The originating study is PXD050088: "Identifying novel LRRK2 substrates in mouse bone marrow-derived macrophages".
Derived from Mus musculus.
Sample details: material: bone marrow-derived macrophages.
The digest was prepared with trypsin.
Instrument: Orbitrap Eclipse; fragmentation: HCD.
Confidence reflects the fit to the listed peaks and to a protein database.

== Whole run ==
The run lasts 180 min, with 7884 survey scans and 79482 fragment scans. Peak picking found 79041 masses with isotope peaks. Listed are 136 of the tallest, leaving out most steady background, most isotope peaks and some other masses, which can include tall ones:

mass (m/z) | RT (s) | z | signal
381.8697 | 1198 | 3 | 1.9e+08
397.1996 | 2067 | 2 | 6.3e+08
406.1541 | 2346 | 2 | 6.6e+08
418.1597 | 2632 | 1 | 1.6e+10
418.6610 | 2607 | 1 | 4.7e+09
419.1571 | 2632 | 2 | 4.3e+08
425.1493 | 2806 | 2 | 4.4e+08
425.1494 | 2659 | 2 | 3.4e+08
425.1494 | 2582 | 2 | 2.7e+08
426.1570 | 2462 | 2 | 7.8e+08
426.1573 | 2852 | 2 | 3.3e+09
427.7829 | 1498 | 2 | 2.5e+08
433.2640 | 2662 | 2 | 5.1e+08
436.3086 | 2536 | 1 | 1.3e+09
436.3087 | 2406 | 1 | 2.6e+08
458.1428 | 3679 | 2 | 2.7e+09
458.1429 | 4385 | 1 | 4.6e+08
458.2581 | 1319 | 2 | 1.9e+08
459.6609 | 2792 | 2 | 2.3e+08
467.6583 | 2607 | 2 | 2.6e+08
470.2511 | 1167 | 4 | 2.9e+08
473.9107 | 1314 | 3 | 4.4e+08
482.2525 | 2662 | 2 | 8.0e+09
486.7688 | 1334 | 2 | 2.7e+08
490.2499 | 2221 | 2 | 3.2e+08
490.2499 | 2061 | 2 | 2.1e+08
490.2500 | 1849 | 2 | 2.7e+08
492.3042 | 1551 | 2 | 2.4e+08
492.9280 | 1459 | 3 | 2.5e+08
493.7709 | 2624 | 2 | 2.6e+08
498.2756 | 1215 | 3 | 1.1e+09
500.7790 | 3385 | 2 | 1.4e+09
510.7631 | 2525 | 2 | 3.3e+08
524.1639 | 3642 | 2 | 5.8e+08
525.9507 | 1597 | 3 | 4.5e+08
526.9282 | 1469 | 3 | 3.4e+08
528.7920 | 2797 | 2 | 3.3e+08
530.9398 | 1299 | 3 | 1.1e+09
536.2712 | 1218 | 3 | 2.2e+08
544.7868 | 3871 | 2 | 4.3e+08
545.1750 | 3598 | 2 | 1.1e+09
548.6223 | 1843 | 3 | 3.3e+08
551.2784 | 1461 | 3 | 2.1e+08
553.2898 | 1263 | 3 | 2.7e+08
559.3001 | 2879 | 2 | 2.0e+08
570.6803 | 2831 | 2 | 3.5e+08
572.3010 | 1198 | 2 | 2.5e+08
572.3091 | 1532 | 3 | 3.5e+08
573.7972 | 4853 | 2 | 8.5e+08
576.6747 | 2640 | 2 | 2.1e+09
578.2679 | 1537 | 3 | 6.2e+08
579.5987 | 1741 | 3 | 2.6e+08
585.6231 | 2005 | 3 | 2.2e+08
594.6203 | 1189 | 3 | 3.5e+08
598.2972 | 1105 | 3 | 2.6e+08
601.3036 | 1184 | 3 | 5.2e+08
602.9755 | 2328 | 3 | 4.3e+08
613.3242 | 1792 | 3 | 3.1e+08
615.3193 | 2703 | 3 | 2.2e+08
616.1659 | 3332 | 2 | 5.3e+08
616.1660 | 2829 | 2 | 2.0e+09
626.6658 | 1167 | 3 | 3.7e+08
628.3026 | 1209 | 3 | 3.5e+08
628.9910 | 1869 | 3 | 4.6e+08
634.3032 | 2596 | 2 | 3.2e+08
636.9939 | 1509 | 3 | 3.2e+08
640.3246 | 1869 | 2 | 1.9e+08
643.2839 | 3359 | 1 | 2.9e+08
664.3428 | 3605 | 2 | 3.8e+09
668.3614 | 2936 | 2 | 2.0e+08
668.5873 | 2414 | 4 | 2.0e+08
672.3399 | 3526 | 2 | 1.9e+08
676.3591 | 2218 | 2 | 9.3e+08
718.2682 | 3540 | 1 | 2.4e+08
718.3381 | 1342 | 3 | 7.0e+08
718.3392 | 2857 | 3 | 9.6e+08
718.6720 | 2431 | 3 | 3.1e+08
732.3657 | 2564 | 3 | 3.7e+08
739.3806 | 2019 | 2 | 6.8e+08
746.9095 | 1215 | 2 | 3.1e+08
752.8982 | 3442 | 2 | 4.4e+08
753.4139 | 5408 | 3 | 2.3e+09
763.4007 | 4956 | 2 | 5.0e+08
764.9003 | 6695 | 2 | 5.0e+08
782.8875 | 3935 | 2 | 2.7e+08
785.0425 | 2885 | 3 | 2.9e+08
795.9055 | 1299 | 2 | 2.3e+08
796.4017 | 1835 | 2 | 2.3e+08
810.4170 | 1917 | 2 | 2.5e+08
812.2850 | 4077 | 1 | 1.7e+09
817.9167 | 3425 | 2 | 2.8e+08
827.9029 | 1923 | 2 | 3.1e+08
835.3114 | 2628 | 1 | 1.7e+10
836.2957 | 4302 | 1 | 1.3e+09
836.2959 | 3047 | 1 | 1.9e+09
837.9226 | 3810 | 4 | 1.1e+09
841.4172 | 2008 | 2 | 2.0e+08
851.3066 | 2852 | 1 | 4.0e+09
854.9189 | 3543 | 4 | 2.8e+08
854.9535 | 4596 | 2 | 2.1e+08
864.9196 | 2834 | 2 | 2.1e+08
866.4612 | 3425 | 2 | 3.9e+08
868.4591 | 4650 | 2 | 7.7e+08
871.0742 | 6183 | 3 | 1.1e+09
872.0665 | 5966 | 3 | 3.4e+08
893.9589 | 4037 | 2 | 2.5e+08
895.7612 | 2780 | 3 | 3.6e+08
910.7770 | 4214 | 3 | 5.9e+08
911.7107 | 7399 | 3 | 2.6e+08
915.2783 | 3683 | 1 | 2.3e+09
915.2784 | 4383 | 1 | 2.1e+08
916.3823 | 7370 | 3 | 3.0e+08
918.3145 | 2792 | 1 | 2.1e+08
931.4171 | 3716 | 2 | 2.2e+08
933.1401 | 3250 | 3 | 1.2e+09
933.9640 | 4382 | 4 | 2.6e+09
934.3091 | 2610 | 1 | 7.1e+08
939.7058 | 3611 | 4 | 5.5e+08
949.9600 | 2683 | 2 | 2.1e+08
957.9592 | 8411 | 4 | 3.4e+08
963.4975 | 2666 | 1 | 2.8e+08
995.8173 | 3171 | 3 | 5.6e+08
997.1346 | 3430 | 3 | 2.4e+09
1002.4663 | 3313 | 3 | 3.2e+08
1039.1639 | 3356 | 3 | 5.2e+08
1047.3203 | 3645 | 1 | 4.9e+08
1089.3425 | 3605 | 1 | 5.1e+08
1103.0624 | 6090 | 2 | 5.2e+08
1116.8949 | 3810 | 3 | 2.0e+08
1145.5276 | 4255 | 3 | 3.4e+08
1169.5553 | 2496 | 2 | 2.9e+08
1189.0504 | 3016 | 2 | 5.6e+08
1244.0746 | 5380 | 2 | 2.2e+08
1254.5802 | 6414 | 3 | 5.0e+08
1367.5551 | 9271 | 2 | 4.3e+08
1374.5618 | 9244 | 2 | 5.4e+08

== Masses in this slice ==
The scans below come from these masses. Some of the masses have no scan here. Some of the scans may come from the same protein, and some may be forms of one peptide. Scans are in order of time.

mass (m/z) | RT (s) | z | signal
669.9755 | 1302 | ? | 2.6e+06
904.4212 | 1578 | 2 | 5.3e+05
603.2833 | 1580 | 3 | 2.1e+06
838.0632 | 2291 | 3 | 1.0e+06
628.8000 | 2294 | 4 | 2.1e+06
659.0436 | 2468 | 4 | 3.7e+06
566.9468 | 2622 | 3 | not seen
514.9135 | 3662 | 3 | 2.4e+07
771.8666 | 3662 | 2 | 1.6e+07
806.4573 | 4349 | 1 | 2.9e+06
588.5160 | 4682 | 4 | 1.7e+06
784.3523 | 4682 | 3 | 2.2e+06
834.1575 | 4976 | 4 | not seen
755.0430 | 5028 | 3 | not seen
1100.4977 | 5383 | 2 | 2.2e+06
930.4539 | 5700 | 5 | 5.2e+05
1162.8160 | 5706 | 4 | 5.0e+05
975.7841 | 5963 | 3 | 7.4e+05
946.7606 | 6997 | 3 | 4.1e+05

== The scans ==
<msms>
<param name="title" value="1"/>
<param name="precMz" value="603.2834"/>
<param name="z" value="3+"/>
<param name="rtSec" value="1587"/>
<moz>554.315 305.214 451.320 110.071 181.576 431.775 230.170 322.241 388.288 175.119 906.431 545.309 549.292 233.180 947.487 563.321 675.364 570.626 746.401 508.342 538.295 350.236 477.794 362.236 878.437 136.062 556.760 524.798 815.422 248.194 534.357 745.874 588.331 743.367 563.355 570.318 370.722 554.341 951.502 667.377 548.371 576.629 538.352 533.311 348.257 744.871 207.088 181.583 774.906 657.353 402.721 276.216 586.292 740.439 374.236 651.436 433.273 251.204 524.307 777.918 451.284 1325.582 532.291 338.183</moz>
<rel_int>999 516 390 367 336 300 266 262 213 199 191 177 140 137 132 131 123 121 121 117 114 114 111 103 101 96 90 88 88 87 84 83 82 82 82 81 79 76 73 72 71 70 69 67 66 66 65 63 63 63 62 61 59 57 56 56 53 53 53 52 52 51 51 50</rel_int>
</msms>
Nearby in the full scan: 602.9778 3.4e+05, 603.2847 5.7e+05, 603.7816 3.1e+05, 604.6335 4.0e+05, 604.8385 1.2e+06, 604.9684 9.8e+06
Sequence: [TMTpro]-GPESAC[Carbamidomethyl]HS[Phospho]M[Oxidation]K[TMTpro]
Estimated probability: 99%
Protein: Phosphoprotein associated with glycosphingolipid-enriched microdomains 1 (Pag1, Q3U1F9)
Assigned peaks: 305.21 (cleaved tag) | 451.32 (y1) | 110.07 (H immonium) | 906.43 (b6) | 675.36 (b4) | 570.63 (parent-98(3+)) | 746.40 (b5) | 362.24 (b1) | 878.44 (a6) | 556.76 (b8-98(2+)) | 534.36 (y2-64) | 588.33 (b3) | 570.32 (b3-18) | 667.38 (y3-98) | 657.35 (b4-18) | 402.72 (y4-98(2+))

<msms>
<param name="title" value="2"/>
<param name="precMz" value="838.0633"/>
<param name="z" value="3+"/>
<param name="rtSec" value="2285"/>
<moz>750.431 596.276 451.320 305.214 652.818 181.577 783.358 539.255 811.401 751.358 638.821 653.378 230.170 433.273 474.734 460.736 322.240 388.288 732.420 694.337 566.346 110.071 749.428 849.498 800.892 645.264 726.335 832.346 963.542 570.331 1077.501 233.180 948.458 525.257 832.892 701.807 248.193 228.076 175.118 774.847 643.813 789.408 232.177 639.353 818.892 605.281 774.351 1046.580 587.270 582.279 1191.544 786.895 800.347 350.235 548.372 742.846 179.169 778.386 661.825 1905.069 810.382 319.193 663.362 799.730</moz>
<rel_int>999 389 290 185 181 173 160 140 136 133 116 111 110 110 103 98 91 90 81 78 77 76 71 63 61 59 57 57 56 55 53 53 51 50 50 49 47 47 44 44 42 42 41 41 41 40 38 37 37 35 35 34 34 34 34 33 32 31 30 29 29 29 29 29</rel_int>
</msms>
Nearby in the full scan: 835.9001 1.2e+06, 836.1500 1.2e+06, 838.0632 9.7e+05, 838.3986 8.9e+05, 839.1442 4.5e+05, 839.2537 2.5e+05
Sequence: [TMTpro]-QHS[Phospho]GDHENLM[Oxidation]NVPSDK[TMTpro]
Estimated probability: 99%
Protein: Phosphoprotein associated with glycosphingolipid-enriched microdomains 1 (Pag1, Q3U1F9)
Assigned peaks: 750.43 (y4) | 596.28 (b8-98(2+)) | 451.32 (y1) | 305.21 (cleaved tag) | 652.82 (b9-98(2+)) | 783.36 (b11-98(2+)) | 539.26 (b7-98(2+)) | 811.40 (b5-98) | 653.38 (y3) | 433.27 (b1) | 474.73 (b6-98(2+)) | 732.42 (y4-18) | 566.35 (y2) | 110.07 (H immonium) | 849.50 (y5) | 645.26 (b8(2+)) | 726.34 (b10-98(2+)) | 832.35 (b11(2+)) | 963.54 (y6) | 570.33 (b2) | 1077.50 (b7-98) | 948.46 (b6-98) | 832.89 (b12-98(2+)) | 701.81 (b9(2+)) | 639.35 (b3-98) | 1046.58 (y7-64) | 1191.54 (b8-98)

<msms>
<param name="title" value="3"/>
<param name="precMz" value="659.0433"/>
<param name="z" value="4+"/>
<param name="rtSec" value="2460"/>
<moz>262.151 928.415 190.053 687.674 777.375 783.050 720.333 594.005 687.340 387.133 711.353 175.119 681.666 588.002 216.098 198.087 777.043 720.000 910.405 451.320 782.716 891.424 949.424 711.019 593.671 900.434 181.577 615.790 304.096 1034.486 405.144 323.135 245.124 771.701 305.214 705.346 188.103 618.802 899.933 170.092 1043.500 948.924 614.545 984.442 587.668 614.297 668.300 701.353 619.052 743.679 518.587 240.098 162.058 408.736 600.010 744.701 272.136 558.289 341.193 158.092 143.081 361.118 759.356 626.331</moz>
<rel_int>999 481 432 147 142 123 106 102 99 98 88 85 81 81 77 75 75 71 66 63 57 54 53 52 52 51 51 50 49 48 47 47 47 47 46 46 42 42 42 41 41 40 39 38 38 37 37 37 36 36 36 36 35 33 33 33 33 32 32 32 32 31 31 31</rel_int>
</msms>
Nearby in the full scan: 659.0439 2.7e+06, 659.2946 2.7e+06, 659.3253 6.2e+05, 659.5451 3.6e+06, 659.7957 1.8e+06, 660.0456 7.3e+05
Sequence: [Acetyl]-M[Oxidation]NTAPSRPS[Phospho]PTRRDPYSFGDSR
Estimated probability: 75%
Not ruled out: [Acetyl]-M[Oxidation]NTAPS[Phospho]RPSPTRRDPYSFGDSR, 15%
Too few site-determining ions to place the modification firmly.
Protein: Nuclear receptor coactivator 5 (Ncoa5, B7ZC24)
Assigned peaks for the first candidate: 262.15 (y2) | 928.42 (y8) | 190.05 (b1) | 777.38 (y13(2+)) | 720.33 (y12-17(2+)) | 387.13 (b3-18) | 175.12 (y1) | 216.10 (int NT) | 198.09 (int NT-18) | 720.00 (y18(3+)) | 910.41 (y8-18) | 304.10 (b2) | 405.14 (b3) | 245.12 (y2-17) | 188.10 (int NT-28) | 668.30 (y6) | 743.68 (y19(3+)) | 518.59 (y13(3+)) | 240.10 (b2-64) | 162.06 (a1) | 272.14 (int RD) | 341.19 (int PSR) | 158.09 (y1-17)

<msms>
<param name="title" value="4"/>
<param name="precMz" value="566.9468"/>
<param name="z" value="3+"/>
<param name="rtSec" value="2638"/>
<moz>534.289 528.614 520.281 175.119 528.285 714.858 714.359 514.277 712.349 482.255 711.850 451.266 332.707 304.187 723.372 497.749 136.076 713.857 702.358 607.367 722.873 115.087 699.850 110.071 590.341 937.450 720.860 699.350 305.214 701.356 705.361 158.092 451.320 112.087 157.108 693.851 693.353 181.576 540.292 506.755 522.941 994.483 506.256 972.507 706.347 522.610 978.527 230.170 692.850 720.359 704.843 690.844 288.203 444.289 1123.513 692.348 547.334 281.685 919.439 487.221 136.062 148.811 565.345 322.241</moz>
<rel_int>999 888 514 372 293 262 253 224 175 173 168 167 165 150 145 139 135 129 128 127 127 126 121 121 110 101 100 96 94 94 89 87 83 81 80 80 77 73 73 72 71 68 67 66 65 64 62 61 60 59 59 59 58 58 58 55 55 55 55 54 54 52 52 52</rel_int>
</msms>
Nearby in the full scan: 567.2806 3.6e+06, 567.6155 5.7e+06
Sequence: [TMTpro]-REGS[Phospho]YDRYLR
Estimated probability: 98%
Protein: Nuclear receptor coactivator 5 (Ncoa5, B7ZC24)
Assigned peaks: 534.29 (parent-98(3+)) | 175.12 (y1) | 451.27 (y3) | 304.19 (y4(2+)) | 497.75 (b6-98(2+)) | 136.08 (Y immonium) | 607.37 (y4) | 590.34 (y4-17) | 305.21 (cleaved tag) | 705.36 (y5-17) | 158.09 (y1-17) | 112.09 (R-17 immonium) | 157.11 (y1-18) | 506.76 (y8-98(2+)+i) | 994.48 (b6-98) | 506.26 (y8-98(2+)) | 288.20 (y2)

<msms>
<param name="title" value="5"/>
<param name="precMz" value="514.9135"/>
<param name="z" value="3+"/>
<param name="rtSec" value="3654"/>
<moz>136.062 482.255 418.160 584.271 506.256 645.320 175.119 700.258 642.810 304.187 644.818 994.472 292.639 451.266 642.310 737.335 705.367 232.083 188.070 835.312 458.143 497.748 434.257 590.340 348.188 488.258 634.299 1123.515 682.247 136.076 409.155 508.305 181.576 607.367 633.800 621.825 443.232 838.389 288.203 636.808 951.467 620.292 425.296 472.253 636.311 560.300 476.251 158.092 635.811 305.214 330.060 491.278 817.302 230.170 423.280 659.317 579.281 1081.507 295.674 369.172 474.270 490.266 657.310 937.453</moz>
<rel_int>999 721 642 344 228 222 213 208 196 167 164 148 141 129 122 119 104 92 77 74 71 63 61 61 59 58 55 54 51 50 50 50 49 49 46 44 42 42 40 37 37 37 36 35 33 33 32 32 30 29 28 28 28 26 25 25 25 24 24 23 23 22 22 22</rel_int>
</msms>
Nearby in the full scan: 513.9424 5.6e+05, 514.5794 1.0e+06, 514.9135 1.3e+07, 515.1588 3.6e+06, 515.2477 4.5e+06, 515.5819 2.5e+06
Against scan 4, the neutral mass is about 156.10 Da lighter. Recurring here: that scan's y1, y2, y3, y4 and y4(2+).
Sequence: [TMTpro]-EGS[Phospho]YDRYLR
Estimated probability: 99%
Protein: Nuclear receptor coactivator 5 (Ncoa5, B7ZC24)
Assigned peaks: 482.26 (parent-98(3+)) | 506.26 (y8-98(2+)) | 175.12 (y1) | 304.19 (y4(2+)) | 451.27 (y3) | 705.37 (y5-17) | 497.75 (b6-98(2+)) | 434.26 (b1) | 590.34 (y4-17) | 136.08 (Y immonium) | 607.37 (y4) | 443.23 (y6(2+)) | 838.39 (b5-98) | 288.20 (y2) | 560.30 (b3-98) | 158.09 (y1-17) | 305.21 (cleaved tag) | 491.28 (b2) | 579.28 (b7-98(2+)) | 295.67 (y4-17(2+))

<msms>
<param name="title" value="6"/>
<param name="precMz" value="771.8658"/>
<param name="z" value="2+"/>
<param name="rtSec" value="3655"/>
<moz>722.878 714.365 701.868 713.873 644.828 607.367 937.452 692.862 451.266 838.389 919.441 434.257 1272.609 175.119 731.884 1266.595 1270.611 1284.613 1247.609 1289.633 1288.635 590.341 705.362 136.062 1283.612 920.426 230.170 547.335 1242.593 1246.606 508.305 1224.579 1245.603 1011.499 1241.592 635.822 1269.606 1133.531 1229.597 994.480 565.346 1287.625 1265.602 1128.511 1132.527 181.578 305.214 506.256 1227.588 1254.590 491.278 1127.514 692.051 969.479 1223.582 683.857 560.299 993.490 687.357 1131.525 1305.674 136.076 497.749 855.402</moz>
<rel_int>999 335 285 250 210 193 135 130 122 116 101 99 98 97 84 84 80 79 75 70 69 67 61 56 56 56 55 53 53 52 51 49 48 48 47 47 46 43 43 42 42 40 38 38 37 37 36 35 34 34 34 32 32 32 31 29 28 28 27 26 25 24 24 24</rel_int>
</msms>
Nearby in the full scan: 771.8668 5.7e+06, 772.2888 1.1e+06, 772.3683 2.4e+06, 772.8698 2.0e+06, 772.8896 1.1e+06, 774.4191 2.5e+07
Same neutral mass as scan 5, at another charge and at about the same time. The peaks in common include that scan's b1, b2, y1, y3 and y4.
Sequence: [TMTpro]-EGS[Phospho]YDRYLR
Estimated probability: 99%
Protein: Nuclear receptor coactivator 5 (Ncoa5, B7ZC24)
Assigned peaks: 722.88 (parent-98(2+)) | 607.37 (y4) | 451.27 (y3) | 838.39 (b5-98) | 434.26 (b1) | 175.12 (y1) | 590.34 (y4-17) | 705.36 (y5-17) | 1011.50 (y8-98) | 635.82 (b8-98(2+)) | 305.21 (cleaved tag) | 506.26 (y8-98(2+)) | 491.28 (b2) | 560.30 (b3-98) | 136.08 (Y immonium) | 497.75 (b6-98(2+))

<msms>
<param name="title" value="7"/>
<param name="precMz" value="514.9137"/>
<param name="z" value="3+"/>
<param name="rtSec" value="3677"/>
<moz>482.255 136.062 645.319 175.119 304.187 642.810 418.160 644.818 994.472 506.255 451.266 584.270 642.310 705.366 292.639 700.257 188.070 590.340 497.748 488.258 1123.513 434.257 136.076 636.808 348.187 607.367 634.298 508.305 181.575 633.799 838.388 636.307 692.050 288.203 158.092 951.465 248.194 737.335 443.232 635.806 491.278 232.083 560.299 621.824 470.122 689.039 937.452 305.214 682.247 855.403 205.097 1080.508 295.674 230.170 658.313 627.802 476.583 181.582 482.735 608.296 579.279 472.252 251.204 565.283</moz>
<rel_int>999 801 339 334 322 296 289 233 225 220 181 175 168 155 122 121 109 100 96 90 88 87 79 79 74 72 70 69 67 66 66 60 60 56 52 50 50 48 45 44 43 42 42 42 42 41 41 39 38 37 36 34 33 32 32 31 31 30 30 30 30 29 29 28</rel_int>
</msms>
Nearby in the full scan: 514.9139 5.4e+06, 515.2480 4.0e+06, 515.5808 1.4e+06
The same precursor as scan 5 and at about the same time. Recurring here: that scan's b1, b2, y1, y2, y3, y4, y4(2+) and y6(2+).
Sequence: [TMTpro]-EGS[Phospho]YDRYLR
Estimated probability: 99%
Protein: Nuclear receptor coactivator 5 (Ncoa5, B7ZC24)
Assigned peaks: 482.26 (parent-98(3+)) | 175.12 (y1) | 304.19 (y4(2+)) | 506.26 (y8-98(2+)) | 451.27 (y3) | 705.37 (y5-17) | 590.34 (y4-17) | 497.75 (b6-98(2+)) | 434.26 (b1) | 136.08 (Y immonium) | 607.37 (y4) | 838.39 (b5-98) | 288.20 (y2) | 158.09 (y1-17) | 443.23 (y6(2+)) | 491.28 (b2) | 560.30 (b3-98) | 305.21 (cleaved tag) | 295.67 (y4-17(2+)) | 579.28 (b7-98(2+))

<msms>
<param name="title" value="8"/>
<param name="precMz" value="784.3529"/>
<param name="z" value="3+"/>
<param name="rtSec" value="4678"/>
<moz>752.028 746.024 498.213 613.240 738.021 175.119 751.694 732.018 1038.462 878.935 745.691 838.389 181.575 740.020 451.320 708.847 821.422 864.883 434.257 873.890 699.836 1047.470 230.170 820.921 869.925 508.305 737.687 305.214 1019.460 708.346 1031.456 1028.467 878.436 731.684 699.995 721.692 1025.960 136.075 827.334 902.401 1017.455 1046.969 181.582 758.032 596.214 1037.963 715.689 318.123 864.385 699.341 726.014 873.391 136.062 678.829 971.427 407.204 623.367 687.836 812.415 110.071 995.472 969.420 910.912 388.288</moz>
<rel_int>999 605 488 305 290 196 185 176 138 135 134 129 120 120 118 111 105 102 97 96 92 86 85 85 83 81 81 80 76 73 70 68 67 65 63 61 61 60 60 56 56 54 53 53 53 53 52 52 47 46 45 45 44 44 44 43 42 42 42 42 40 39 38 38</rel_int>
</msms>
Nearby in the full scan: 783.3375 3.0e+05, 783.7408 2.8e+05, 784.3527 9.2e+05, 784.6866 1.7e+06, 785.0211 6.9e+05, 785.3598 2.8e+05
Relative to scan 7, this peptide measures about 808.32 Da heavier. The peaks in common include that scan's b1 and y1. Moved by the same mass, divided by the ion's charge: that scan's y4(2+) to 708.35 (y10(2+) here).
Sequence: [TMTpro]-EGS[Phospho]YDRYLRVDDYC[Carbamidomethyl]R
Estimated probability: 90%
Protein: Nuclear receptor coactivator 5 (Ncoa5, B7ZC24)
Assigned peaks: 498.21 (y3) | 613.24 (y4) | 175.12 (y1) | 751.69 (parent-98(3+)) | 878.94 (b12-98(2+)+i) | 838.39 (b5-98) | 708.85 (y10(2+)+i) | 821.42 (b11-98(2+)+i) | 434.26 (b1) | 699.84 (y10-17(2+)) | 820.92 (b11-98(2+)) | 305.21 (cleaved tag) | 708.35 (y10(2+)) | 878.44 (b12-98(2+)) | 136.08 (Y immonium) | 827.33 (y6) | 596.21 (y4-17) | 318.12 (y2-17) | 699.34 (y10-18(2+))

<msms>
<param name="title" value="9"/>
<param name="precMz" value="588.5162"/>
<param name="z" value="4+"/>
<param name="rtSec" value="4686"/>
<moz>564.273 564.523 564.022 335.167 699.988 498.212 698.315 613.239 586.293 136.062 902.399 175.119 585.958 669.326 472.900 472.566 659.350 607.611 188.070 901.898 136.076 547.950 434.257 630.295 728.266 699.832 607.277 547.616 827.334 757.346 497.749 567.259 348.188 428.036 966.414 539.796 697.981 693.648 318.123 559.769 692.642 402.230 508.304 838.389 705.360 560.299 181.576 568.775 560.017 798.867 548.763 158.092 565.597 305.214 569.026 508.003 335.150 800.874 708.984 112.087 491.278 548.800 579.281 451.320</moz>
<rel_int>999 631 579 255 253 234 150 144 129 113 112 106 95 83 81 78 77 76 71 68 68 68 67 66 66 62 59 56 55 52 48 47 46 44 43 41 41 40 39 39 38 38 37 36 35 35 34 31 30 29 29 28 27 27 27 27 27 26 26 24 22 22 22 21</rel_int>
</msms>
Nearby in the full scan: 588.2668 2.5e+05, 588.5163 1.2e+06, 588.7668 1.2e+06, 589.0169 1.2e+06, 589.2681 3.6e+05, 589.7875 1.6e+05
The same neutral mass as scan 8, in a different charge state and at about the same time. Recurring here: that scan's b1, y1, y3, y4 and y6.
Sequence: [TMTpro]-EGS[Phospho]YDRYLRVDDYC[Carbamidomethyl]R
Estimated probability: 98%
Protein: Nuclear receptor coactivator 5 (Ncoa5, B7ZC24)
Assigned peaks: 564.27 (parent-98(4+)+i) | 564.52 (parent-98(4+)+2i) | 564.02 (parent-98(4+)) | 498.21 (y3) | 613.24 (y4) | 175.12 (y1) | 472.90 (y10(3+)+i) | 472.57 (y10(3+)) | 136.08 (Y immonium) | 434.26 (b1) | 630.30 (y9(2+)) | 728.27 (y5) | 699.83 (y10-17(2+)) | 827.33 (y6) | 757.35 (y11-17(2+)) | 497.75 (b6-98(2+)) | 966.41 (y7-17) | 318.12 (y2-17) | 838.39 (b5-98) | 560.30 (b3-98) | 548.76 (y8(2+)) | 158.09 (y1-17) | 305.21 (cleaved tag) | 335.15 (y2) | 112.09 (R-17 immonium) | 491.28 (b2) | 579.28 (b7-98(2+))

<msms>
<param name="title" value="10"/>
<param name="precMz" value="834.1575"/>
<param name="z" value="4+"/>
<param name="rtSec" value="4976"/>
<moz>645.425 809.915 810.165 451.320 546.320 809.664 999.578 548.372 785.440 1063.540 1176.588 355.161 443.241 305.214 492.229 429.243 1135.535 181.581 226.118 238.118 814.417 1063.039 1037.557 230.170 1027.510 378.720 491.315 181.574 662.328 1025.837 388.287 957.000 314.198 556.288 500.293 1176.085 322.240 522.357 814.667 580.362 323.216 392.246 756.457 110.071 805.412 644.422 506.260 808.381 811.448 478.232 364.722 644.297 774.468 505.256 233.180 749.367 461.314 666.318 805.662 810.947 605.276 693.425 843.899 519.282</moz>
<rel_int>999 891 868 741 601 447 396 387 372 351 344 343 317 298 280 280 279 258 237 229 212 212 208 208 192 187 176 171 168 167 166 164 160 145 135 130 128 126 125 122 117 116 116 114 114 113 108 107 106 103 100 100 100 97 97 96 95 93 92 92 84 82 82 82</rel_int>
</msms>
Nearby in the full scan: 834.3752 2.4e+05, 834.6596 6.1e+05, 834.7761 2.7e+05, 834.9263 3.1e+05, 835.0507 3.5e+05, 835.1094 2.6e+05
Sequence: [TMTpro]-RPS[Phospho]EEPEPDYEAIQTLNREDEK[TMTpro]
Estimated probability: 90%
Protein: Phosphoprotein associated with glycosphingolipid-enriched microdomains 1 (Pag1, Q3U1F9)
Assigned peaks: 809.92 (parent-98(4+)+i) | 810.17 (parent-98(4+)+2i) | 451.32 (y1) | 809.66 (parent-98(4+)) | 1063.54 (y15(2+)+i) | 1176.59 (y17(2+)+i) | 443.24 (b5-98(2+)) | 305.21 (cleaved tag) | 492.23 (b5(2+)) | 1063.04 (y15(2+)) | 378.72 (b4-98(2+)) | 662.33 (b9-98(2+)) | 957.00 (y13(2+)) | 314.20 (b3-98(2+)) | 556.29 (b7-98(2+)) | 1176.09 (y17(2+)) | 580.36 (y2) | 808.38 (b11-98(2+)) | 811.45 (y11(2+)+i) | 461.31 (b1) | 810.95 (y11(2+)) | 605.28 (b7(2+)) | 843.90 (b12-98(2+))

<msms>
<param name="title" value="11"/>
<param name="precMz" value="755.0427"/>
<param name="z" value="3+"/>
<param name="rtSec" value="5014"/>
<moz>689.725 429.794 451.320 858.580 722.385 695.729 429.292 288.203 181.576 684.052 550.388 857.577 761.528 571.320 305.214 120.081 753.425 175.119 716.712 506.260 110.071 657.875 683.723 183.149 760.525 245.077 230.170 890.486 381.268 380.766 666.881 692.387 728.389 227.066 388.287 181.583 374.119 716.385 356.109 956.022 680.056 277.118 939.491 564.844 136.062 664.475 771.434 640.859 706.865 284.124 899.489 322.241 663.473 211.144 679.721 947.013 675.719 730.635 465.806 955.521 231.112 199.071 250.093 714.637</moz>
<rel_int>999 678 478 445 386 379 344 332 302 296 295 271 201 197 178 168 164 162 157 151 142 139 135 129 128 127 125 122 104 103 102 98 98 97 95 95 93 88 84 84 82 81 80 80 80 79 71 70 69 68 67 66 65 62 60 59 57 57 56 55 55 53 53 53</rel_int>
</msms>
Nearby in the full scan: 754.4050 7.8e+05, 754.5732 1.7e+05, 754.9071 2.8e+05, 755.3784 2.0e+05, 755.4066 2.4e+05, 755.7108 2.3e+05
Sequence: [TMTpro]-ERLLRSS[Phospho]ADS[Phospho]LPGELR
Estimated probability: 55%
Not ruled out: [TMTpro]-ERLLRS[Phospho]SADS[Phospho]LPGELR, 35%
Too few site-determining ions to place the modification firmly.
Protein: Nuclear receptor coactivator 5 (Ncoa5, B7ZC24)
Assigned peaks for the first candidate: 722.39 (parent-98(3+)) | 288.20 (y2) | 571.32 (y5) | 305.21 (cleaved tag) | 753.43 (y7-98) | 175.12 (y1) | 657.88 (b9-98(2+)) | 939.49 (y9-98) | 564.84 (b7-98(2+)) | 706.87 (b9(2+))

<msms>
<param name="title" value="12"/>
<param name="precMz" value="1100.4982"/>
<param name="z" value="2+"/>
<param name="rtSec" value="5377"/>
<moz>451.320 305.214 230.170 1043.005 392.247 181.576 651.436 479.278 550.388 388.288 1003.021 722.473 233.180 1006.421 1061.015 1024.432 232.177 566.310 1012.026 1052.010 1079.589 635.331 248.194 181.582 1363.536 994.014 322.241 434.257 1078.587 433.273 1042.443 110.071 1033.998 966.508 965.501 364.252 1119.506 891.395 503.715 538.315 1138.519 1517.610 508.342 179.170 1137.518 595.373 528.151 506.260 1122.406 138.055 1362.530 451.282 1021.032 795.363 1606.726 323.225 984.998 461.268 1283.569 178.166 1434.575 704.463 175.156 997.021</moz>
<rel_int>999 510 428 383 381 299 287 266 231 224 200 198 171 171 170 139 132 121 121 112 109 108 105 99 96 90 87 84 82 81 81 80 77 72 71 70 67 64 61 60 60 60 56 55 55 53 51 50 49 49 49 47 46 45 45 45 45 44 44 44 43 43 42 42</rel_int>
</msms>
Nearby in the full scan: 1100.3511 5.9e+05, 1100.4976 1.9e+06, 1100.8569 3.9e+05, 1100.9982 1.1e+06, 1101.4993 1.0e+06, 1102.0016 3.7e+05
Sequence: [TMTpro]-SSSS[Phospho]C[Carbamidomethyl]NDLY[Phospho]ATVK[TMTpro]
Estimated probability: 98%
Protein: Phosphoprotein associated with glycosphingolipid-enriched microdomains 1 (Pag1, Q3U1F9)
Assigned peaks: 451.32 (y1) | 305.21 (cleaved tag) | 392.25 (b1) | 651.44 (y3) | 479.28 (b2) | 550.39 (y2) | 722.47 (y4) | 1024.43 (b7-98) | 566.31 (b3) | 1079.59 (y6+i) | 635.33 (b4-98) | 1078.59 (y6) | 966.51 (y5+i) | 965.50 (y5) | 364.25 (a1) | 538.32 (a3) | 1138.52 (b8-98+i) | 1137.52 (b8-98) | 1122.41 (b7) | 451.28 (a2) | 795.36 (b5-98) | 461.27 (b2-18) | 704.46 (y4-18)

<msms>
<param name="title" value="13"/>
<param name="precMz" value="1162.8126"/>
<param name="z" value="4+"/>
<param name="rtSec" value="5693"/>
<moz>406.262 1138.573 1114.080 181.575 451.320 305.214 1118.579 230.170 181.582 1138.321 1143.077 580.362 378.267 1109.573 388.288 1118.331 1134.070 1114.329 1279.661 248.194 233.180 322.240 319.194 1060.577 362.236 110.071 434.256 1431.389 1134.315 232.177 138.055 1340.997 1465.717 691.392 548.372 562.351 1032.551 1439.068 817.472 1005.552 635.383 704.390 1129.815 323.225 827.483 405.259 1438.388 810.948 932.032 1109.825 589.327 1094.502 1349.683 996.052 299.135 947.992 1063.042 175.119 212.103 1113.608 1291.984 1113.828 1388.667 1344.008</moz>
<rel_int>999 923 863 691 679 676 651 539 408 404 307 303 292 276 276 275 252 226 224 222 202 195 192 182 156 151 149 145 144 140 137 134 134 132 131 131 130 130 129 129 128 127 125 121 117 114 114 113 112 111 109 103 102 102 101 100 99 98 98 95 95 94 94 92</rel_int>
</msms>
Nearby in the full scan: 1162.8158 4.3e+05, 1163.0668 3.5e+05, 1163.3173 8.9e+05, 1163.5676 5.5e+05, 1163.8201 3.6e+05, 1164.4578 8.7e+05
Sequence: [TMTpro]-TPNSISTLPPARRPS[Phospho]EEPEPDYEAIQT[Phospho]LNREDEK[TMTpro]
Estimated probability: 55%
Not ruled out: [TMTpro]-TPNSIS[Phospho]TLPPARRPSEEPEPDYEAIQT[Phospho]LNREDEK[TMTpro], 15%; [TMTpro]-TPNSISTLPPARRPS[Phospho]EEPEPDY[Phospho]EAIQTLNREDEK[TMTpro], 10%; another sequence or form, 20%
Too few site-determining ions to place the modification firmly.
Protein: Phosphoprotein associated with glycosphingolipid-enriched microdomains 1 (Pag1, Q3U1F9), if the peptide is right
Assigned peaks for the first candidate: 406.26 (b1) | 1138.57 (parent-98(4+)+i) | 451.32 (y1) | 305.21 (cleaved tag) | 1138.32 (parent-98(4+)) | 580.36 (y2) | 378.27 (a1) | 1109.57 (b17(2+)) | 1279.66 (b21-98(2+)) | 1060.58 (b17-98(2+)) | 562.35 (y2-18) | 817.47 (b5) | 1005.55 (b7) | 704.39 (b4) | 1094.50 (y15-17(2+)) | 996.05 (b16-98(2+)) | 299.14 (int PNS) | 947.99 (y13-98(2+)) | 1388.67 (y8)

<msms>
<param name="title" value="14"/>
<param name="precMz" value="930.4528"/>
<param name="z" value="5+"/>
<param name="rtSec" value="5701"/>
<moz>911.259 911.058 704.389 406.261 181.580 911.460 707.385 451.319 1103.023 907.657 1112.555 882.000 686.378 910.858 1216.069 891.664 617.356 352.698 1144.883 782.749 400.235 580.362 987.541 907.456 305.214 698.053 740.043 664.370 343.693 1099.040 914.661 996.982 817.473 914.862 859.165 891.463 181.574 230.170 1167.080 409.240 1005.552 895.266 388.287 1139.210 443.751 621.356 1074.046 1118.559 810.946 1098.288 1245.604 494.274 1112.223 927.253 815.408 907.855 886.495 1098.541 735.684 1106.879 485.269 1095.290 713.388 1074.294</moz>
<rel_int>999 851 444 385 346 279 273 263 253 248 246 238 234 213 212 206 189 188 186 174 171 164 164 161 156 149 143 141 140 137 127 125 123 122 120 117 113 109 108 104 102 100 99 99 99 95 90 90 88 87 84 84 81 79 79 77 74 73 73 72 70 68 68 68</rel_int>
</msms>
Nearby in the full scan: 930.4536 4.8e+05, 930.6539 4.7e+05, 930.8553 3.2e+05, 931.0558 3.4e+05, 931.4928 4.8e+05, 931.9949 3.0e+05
Sequence: [TMTpro]-TPNSIS[Phospho]TLPPARRPSEEPEPDYEAIQT[Phospho]LNREDEK[TMTpro]
Estimated probability: 50%
Not ruled out: [TMTpro]-TPNSIS[Phospho]TLPPARRPSEEPEPDY[Phospho]EAIQTLNREDEK[TMTpro], 20%; [TMTpro]-TPNSISTLPPARRPS[Phospho]EEPEPDYEAIQT[Phospho]LNREDEK[TMTpro], 5%; another sequence or form, 25%
Too few site-determining ions to place the modification firmly.
Protein: Phosphoprotein associated with glycosphingolipid-enriched microdomains 1 (Pag1, Q3U1F9), if the peptide is right
Assigned peaks for the first candidate: 911.26 (parent-98(5+)+2i) | 911.06 (parent-98(5+)+i) | 704.39 (b4) | 406.26 (b1) | 911.46 (parent-98(5+)+3i) | 451.32 (y1) | 1103.02 (y15(2+)) | 686.38 (b4-18) | 910.86 (parent-98(5+)) | 1216.07 (y17(2+)) | 617.36 (b3) | 580.36 (y2) | 987.54 (b7-98) | 305.21 (cleaved tag) | 740.04 (b17(3+)) | 996.98 (y13(2+)) | 817.47 (b5) | 1167.08 (y17-98(2+)) | 815.41 (y10(2+)) | 886.50 (b6-98) | 735.68 (y15(3+))

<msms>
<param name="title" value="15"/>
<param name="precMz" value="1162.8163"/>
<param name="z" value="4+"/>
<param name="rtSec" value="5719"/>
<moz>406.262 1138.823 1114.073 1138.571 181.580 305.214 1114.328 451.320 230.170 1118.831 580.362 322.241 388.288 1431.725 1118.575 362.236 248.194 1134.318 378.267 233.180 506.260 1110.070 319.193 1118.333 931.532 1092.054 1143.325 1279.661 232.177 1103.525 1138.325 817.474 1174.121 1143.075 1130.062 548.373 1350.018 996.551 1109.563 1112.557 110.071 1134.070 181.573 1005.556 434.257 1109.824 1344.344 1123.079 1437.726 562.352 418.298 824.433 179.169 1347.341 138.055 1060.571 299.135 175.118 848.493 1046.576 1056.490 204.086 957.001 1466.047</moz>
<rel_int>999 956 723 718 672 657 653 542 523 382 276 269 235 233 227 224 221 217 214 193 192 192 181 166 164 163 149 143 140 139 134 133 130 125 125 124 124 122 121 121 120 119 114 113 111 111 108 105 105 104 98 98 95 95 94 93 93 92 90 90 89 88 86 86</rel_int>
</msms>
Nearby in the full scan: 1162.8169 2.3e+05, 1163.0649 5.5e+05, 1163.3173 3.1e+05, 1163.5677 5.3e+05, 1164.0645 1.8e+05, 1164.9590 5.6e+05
Sequence: [TMTpro]-TPNSISTLPPARRPS[Phospho]EEPEPDY[Phospho]EAIQTLNREDEK[TMTpro]
Estimated probability: 50%
Not ruled out: [TMTpro]-TPNSISTLPPARRPS[Phospho]EEPEPDYEAIQT[Phospho]LNREDEK[TMTpro], 40%; another sequence or form, 10%
Too few site-determining ions to place the modification firmly.
Protein: Phosphoprotein associated with glycosphingolipid-enriched microdomains 1 (Pag1, Q3U1F9)
Assigned peaks for the first candidate: 406.26 (b1) | 305.21 (cleaved tag) | 451.32 (y1) | 580.36 (y2) | 378.27 (a1) | 1110.07 (b17(2+)+i) | 931.53 (b15-98(2+)) | 1279.66 (b21-98(2+)) | 1138.33 (parent-98(4+)) | 817.47 (b5) | 1109.56 (b17(2+)) | 1005.56 (b7) | 562.35 (y2-18) | 824.43 (y4) | 1060.57 (b17-98(2+)) | 299.14 (int PNS) | 848.49 (b13(2+))

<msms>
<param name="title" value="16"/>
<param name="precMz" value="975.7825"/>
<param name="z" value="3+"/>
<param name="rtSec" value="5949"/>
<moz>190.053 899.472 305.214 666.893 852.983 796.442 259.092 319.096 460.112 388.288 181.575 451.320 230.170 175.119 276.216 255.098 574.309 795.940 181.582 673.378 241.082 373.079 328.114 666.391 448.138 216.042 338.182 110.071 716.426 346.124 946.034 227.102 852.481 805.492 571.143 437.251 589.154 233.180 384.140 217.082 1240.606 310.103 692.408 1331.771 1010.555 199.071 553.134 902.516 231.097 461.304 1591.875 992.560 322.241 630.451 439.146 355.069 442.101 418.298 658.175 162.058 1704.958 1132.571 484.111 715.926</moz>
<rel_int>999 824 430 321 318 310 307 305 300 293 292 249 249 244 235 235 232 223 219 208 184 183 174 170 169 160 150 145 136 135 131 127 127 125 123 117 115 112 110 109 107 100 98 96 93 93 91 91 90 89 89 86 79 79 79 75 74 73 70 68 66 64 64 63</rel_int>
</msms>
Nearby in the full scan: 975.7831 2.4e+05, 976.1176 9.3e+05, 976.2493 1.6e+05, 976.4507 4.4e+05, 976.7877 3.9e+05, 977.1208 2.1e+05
Sequence: [Acetyl]-M[Oxidation]EESEYES[Phospho]VLC[Carbamidomethyl]VK[TMTpro]PEVHVYR
Estimated probability: 65%
Not ruled out: [Acetyl]-M[Oxidation]EES[Phospho]EYESVLC[Carbamidomethyl]VK[TMTpro]PEVHVYR, 25%; [Acetyl]-M[Oxidation]EESEY[Phospho]ESVLC[Carbamidomethyl]VK[TMTpro]PEVHVYR, 10%
Too few site-determining ions to place the modification firmly.
Protein: Adaptin ear-binding coat-associated protein 2 (Necap2, Q9D1J1)
Assigned peaks for the first candidate: 190.05 (b1) | 899.47 (y7) | 305.21 (cleaved tag) | 796.44 (y10(2+)+i) | 319.10 (b2) | 460.11 (int YES[Phospho]) | 175.12 (y1) | 255.10 (b2-64) | 574.31 (y4) | 795.94 (y10(2+)) | 673.38 (y5) | 328.11 (int EES-18) | 666.39 (y8(2+)) | 448.14 (b3) | 338.18 (y2) | 110.07 (H immonium) | 346.12 (int EES) | 852.48 (y11(2+)) | 805.49 (int LC[Carbamidomethyl]VK[TMTpro]) | 437.25 (y3) | 589.15 (int EYES[Phospho]) | 384.14 (b3-64) | 692.41 (int C[Carbamidomethyl]VK[TMTpro]) | 1331.77 (y8) | 442.10 (int YES[Phospho]-18) | 162.06 (a1) | 715.93 (y9(2+))

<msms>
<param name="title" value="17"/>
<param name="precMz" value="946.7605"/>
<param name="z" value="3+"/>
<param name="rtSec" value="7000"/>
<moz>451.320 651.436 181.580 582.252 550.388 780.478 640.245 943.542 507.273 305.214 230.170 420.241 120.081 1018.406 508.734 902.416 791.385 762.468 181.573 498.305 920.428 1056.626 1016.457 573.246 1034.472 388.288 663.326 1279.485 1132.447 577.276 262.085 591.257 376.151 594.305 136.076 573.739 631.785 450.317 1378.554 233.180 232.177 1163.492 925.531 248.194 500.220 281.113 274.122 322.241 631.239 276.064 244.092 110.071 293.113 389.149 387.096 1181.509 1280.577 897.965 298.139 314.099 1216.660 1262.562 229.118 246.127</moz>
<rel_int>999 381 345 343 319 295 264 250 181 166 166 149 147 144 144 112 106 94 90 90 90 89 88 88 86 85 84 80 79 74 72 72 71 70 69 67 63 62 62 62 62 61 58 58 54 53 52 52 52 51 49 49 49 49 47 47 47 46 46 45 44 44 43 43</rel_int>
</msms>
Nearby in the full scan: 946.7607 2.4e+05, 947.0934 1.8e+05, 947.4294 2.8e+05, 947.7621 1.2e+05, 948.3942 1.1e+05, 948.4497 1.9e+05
Sequence: [TMTpro]-DSSS[Phospho]QENM[Oxidation]VEDC[Carbamidomethyl]LYETVK[TMTpro]
Estimated probability: 95%
Protein: Phosphoprotein associated with glycosphingolipid-enriched microdomains 1 (Pag1, Q3U1F9)
Assigned peaks: 451.32 (y1) | 651.44 (y3) | 550.39 (y2) | 780.48 (y4) | 943.54 (y5) | 507.27 (b2) | 305.21 (cleaved tag) | 420.24 (b1) | 1018.41 (b6) | 791.39 (b5-98) | 762.47 (y4-18) | 920.43 (b6-98) | 1056.63 (y6) | 1034.47 (b7-98) | 663.33 (b4-98) | 1279.49 (b8) | 1132.45 (b7) | 262.09 (int NM[Oxidation]) | 376.15 (int M[Oxidation]VE) | 594.31 (b3) | 136.08 (Y immonium) | 1378.55 (b9) | 925.53 (y5-18) | 274.12 (int C[Carbamidomethyl]L) | 276.06 (int DC[Carbamidomethyl]) | 244.09 (int EN) | 293.11 (int YE) | 389.15 (int DC[Carbamidomethyl]L) | 1181.51 (b8-98) | 1280.58 (b9-98) | 1216.66 (y7) | 229.12 (int VE) | 246.13 (int C[Carbamidomethyl]L-28)

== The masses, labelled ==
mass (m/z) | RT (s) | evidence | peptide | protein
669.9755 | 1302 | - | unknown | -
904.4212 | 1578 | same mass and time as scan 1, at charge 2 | [TMTpro]-GPESAC[Carbamidomethyl]HS[Phospho]M[Oxidation]K[TMTpro] | Pag1
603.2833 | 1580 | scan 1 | [TMTpro]-GPESAC[Carbamidomethyl]HS[Phospho]M[Oxidation]K[TMTpro] | Pag1
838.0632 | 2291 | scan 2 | [TMTpro]-QHS[Phospho]GDHENLM[Oxidation]NVPSDK[TMTpro] | Pag1
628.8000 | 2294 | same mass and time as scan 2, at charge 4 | [TMTpro]-QHS[Phospho]GDHENLM[Oxidation]NVPSDK[TMTpro] | Pag1
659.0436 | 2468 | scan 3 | [Acetyl]-M[Oxidation]NTAPSRPS[Phospho]PTRRDPYSFGDSR (site uncertain) | Ncoa5
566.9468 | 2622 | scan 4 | [TMTpro]-REGS[Phospho]YDRYLR | Ncoa5
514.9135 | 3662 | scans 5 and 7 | [TMTpro]-EGS[Phospho]YDRYLR | Ncoa5
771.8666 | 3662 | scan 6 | [TMTpro]-EGS[Phospho]YDRYLR | Ncoa5
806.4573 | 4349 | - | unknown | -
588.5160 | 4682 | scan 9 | [TMTpro]-EGS[Phospho]YDRYLRVDDYC[Carbamidomethyl]R | Ncoa5
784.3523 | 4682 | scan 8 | [TMTpro]-EGS[Phospho]YDRYLRVDDYC[Carbamidomethyl]R | Ncoa5
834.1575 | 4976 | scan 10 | [TMTpro]-RPS[Phospho]EEPEPDYEAIQTLNREDEK[TMTpro] | Pag1
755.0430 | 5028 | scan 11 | [TMTpro]-ERLLRSS[Phospho]ADS[Phospho]LPGELR (site uncertain) | Ncoa5
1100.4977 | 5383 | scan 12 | [TMTpro]-SSSS[Phospho]C[Carbamidomethyl]NDLY[Phospho]ATVK[TMTpro] | Pag1
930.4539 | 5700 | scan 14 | [TMTpro]-TPNSIS[Phospho]TLPPARRPSEEPEPDYEAIQT[Phospho]LNREDEK[TMTpro] (uncertain) | Pag1, if the peptide is right
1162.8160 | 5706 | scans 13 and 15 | [TMTpro]-TPNSISTLPPARRPS[Phospho]EEPEPDYEAIQT[Phospho]LNREDEK[TMTpro] (uncertain) | Pag1, if the peptide is right
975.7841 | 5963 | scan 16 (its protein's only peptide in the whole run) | [Acetyl]-M[Oxidation]EESEYES[Phospho]VLC[Carbamidomethyl]VK[TMTpro]PEVHVYR (site uncertain) | Necap2 (rests on one peptide)
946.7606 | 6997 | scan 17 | [TMTpro]-DSSS[Phospho]QENM[Oxidation]VEDC[Carbamidomethyl]LYETVK[TMTpro] | Pag1

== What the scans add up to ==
- Scans 1, 2, 10, 12, 15 and 17: 6 peptides of Phosphoprotein associated with glycosphingolipid-enriched microdomains 1 (Pag1, Q3U1F9). These scans cover residues 50-65, 170-187, 333-342, 348-360 and 365-398 of its 429 residues. Scans 13 and 14 may belong here too.
- Scans 3, 4, 5, 6, 7, 8, 9 and 11: 5 peptides of Nuclear receptor coactivator 5 (Ncoa5, B7ZC24). These scans cover residues 1-22, 123-138 and 372-387 of its 406 residues.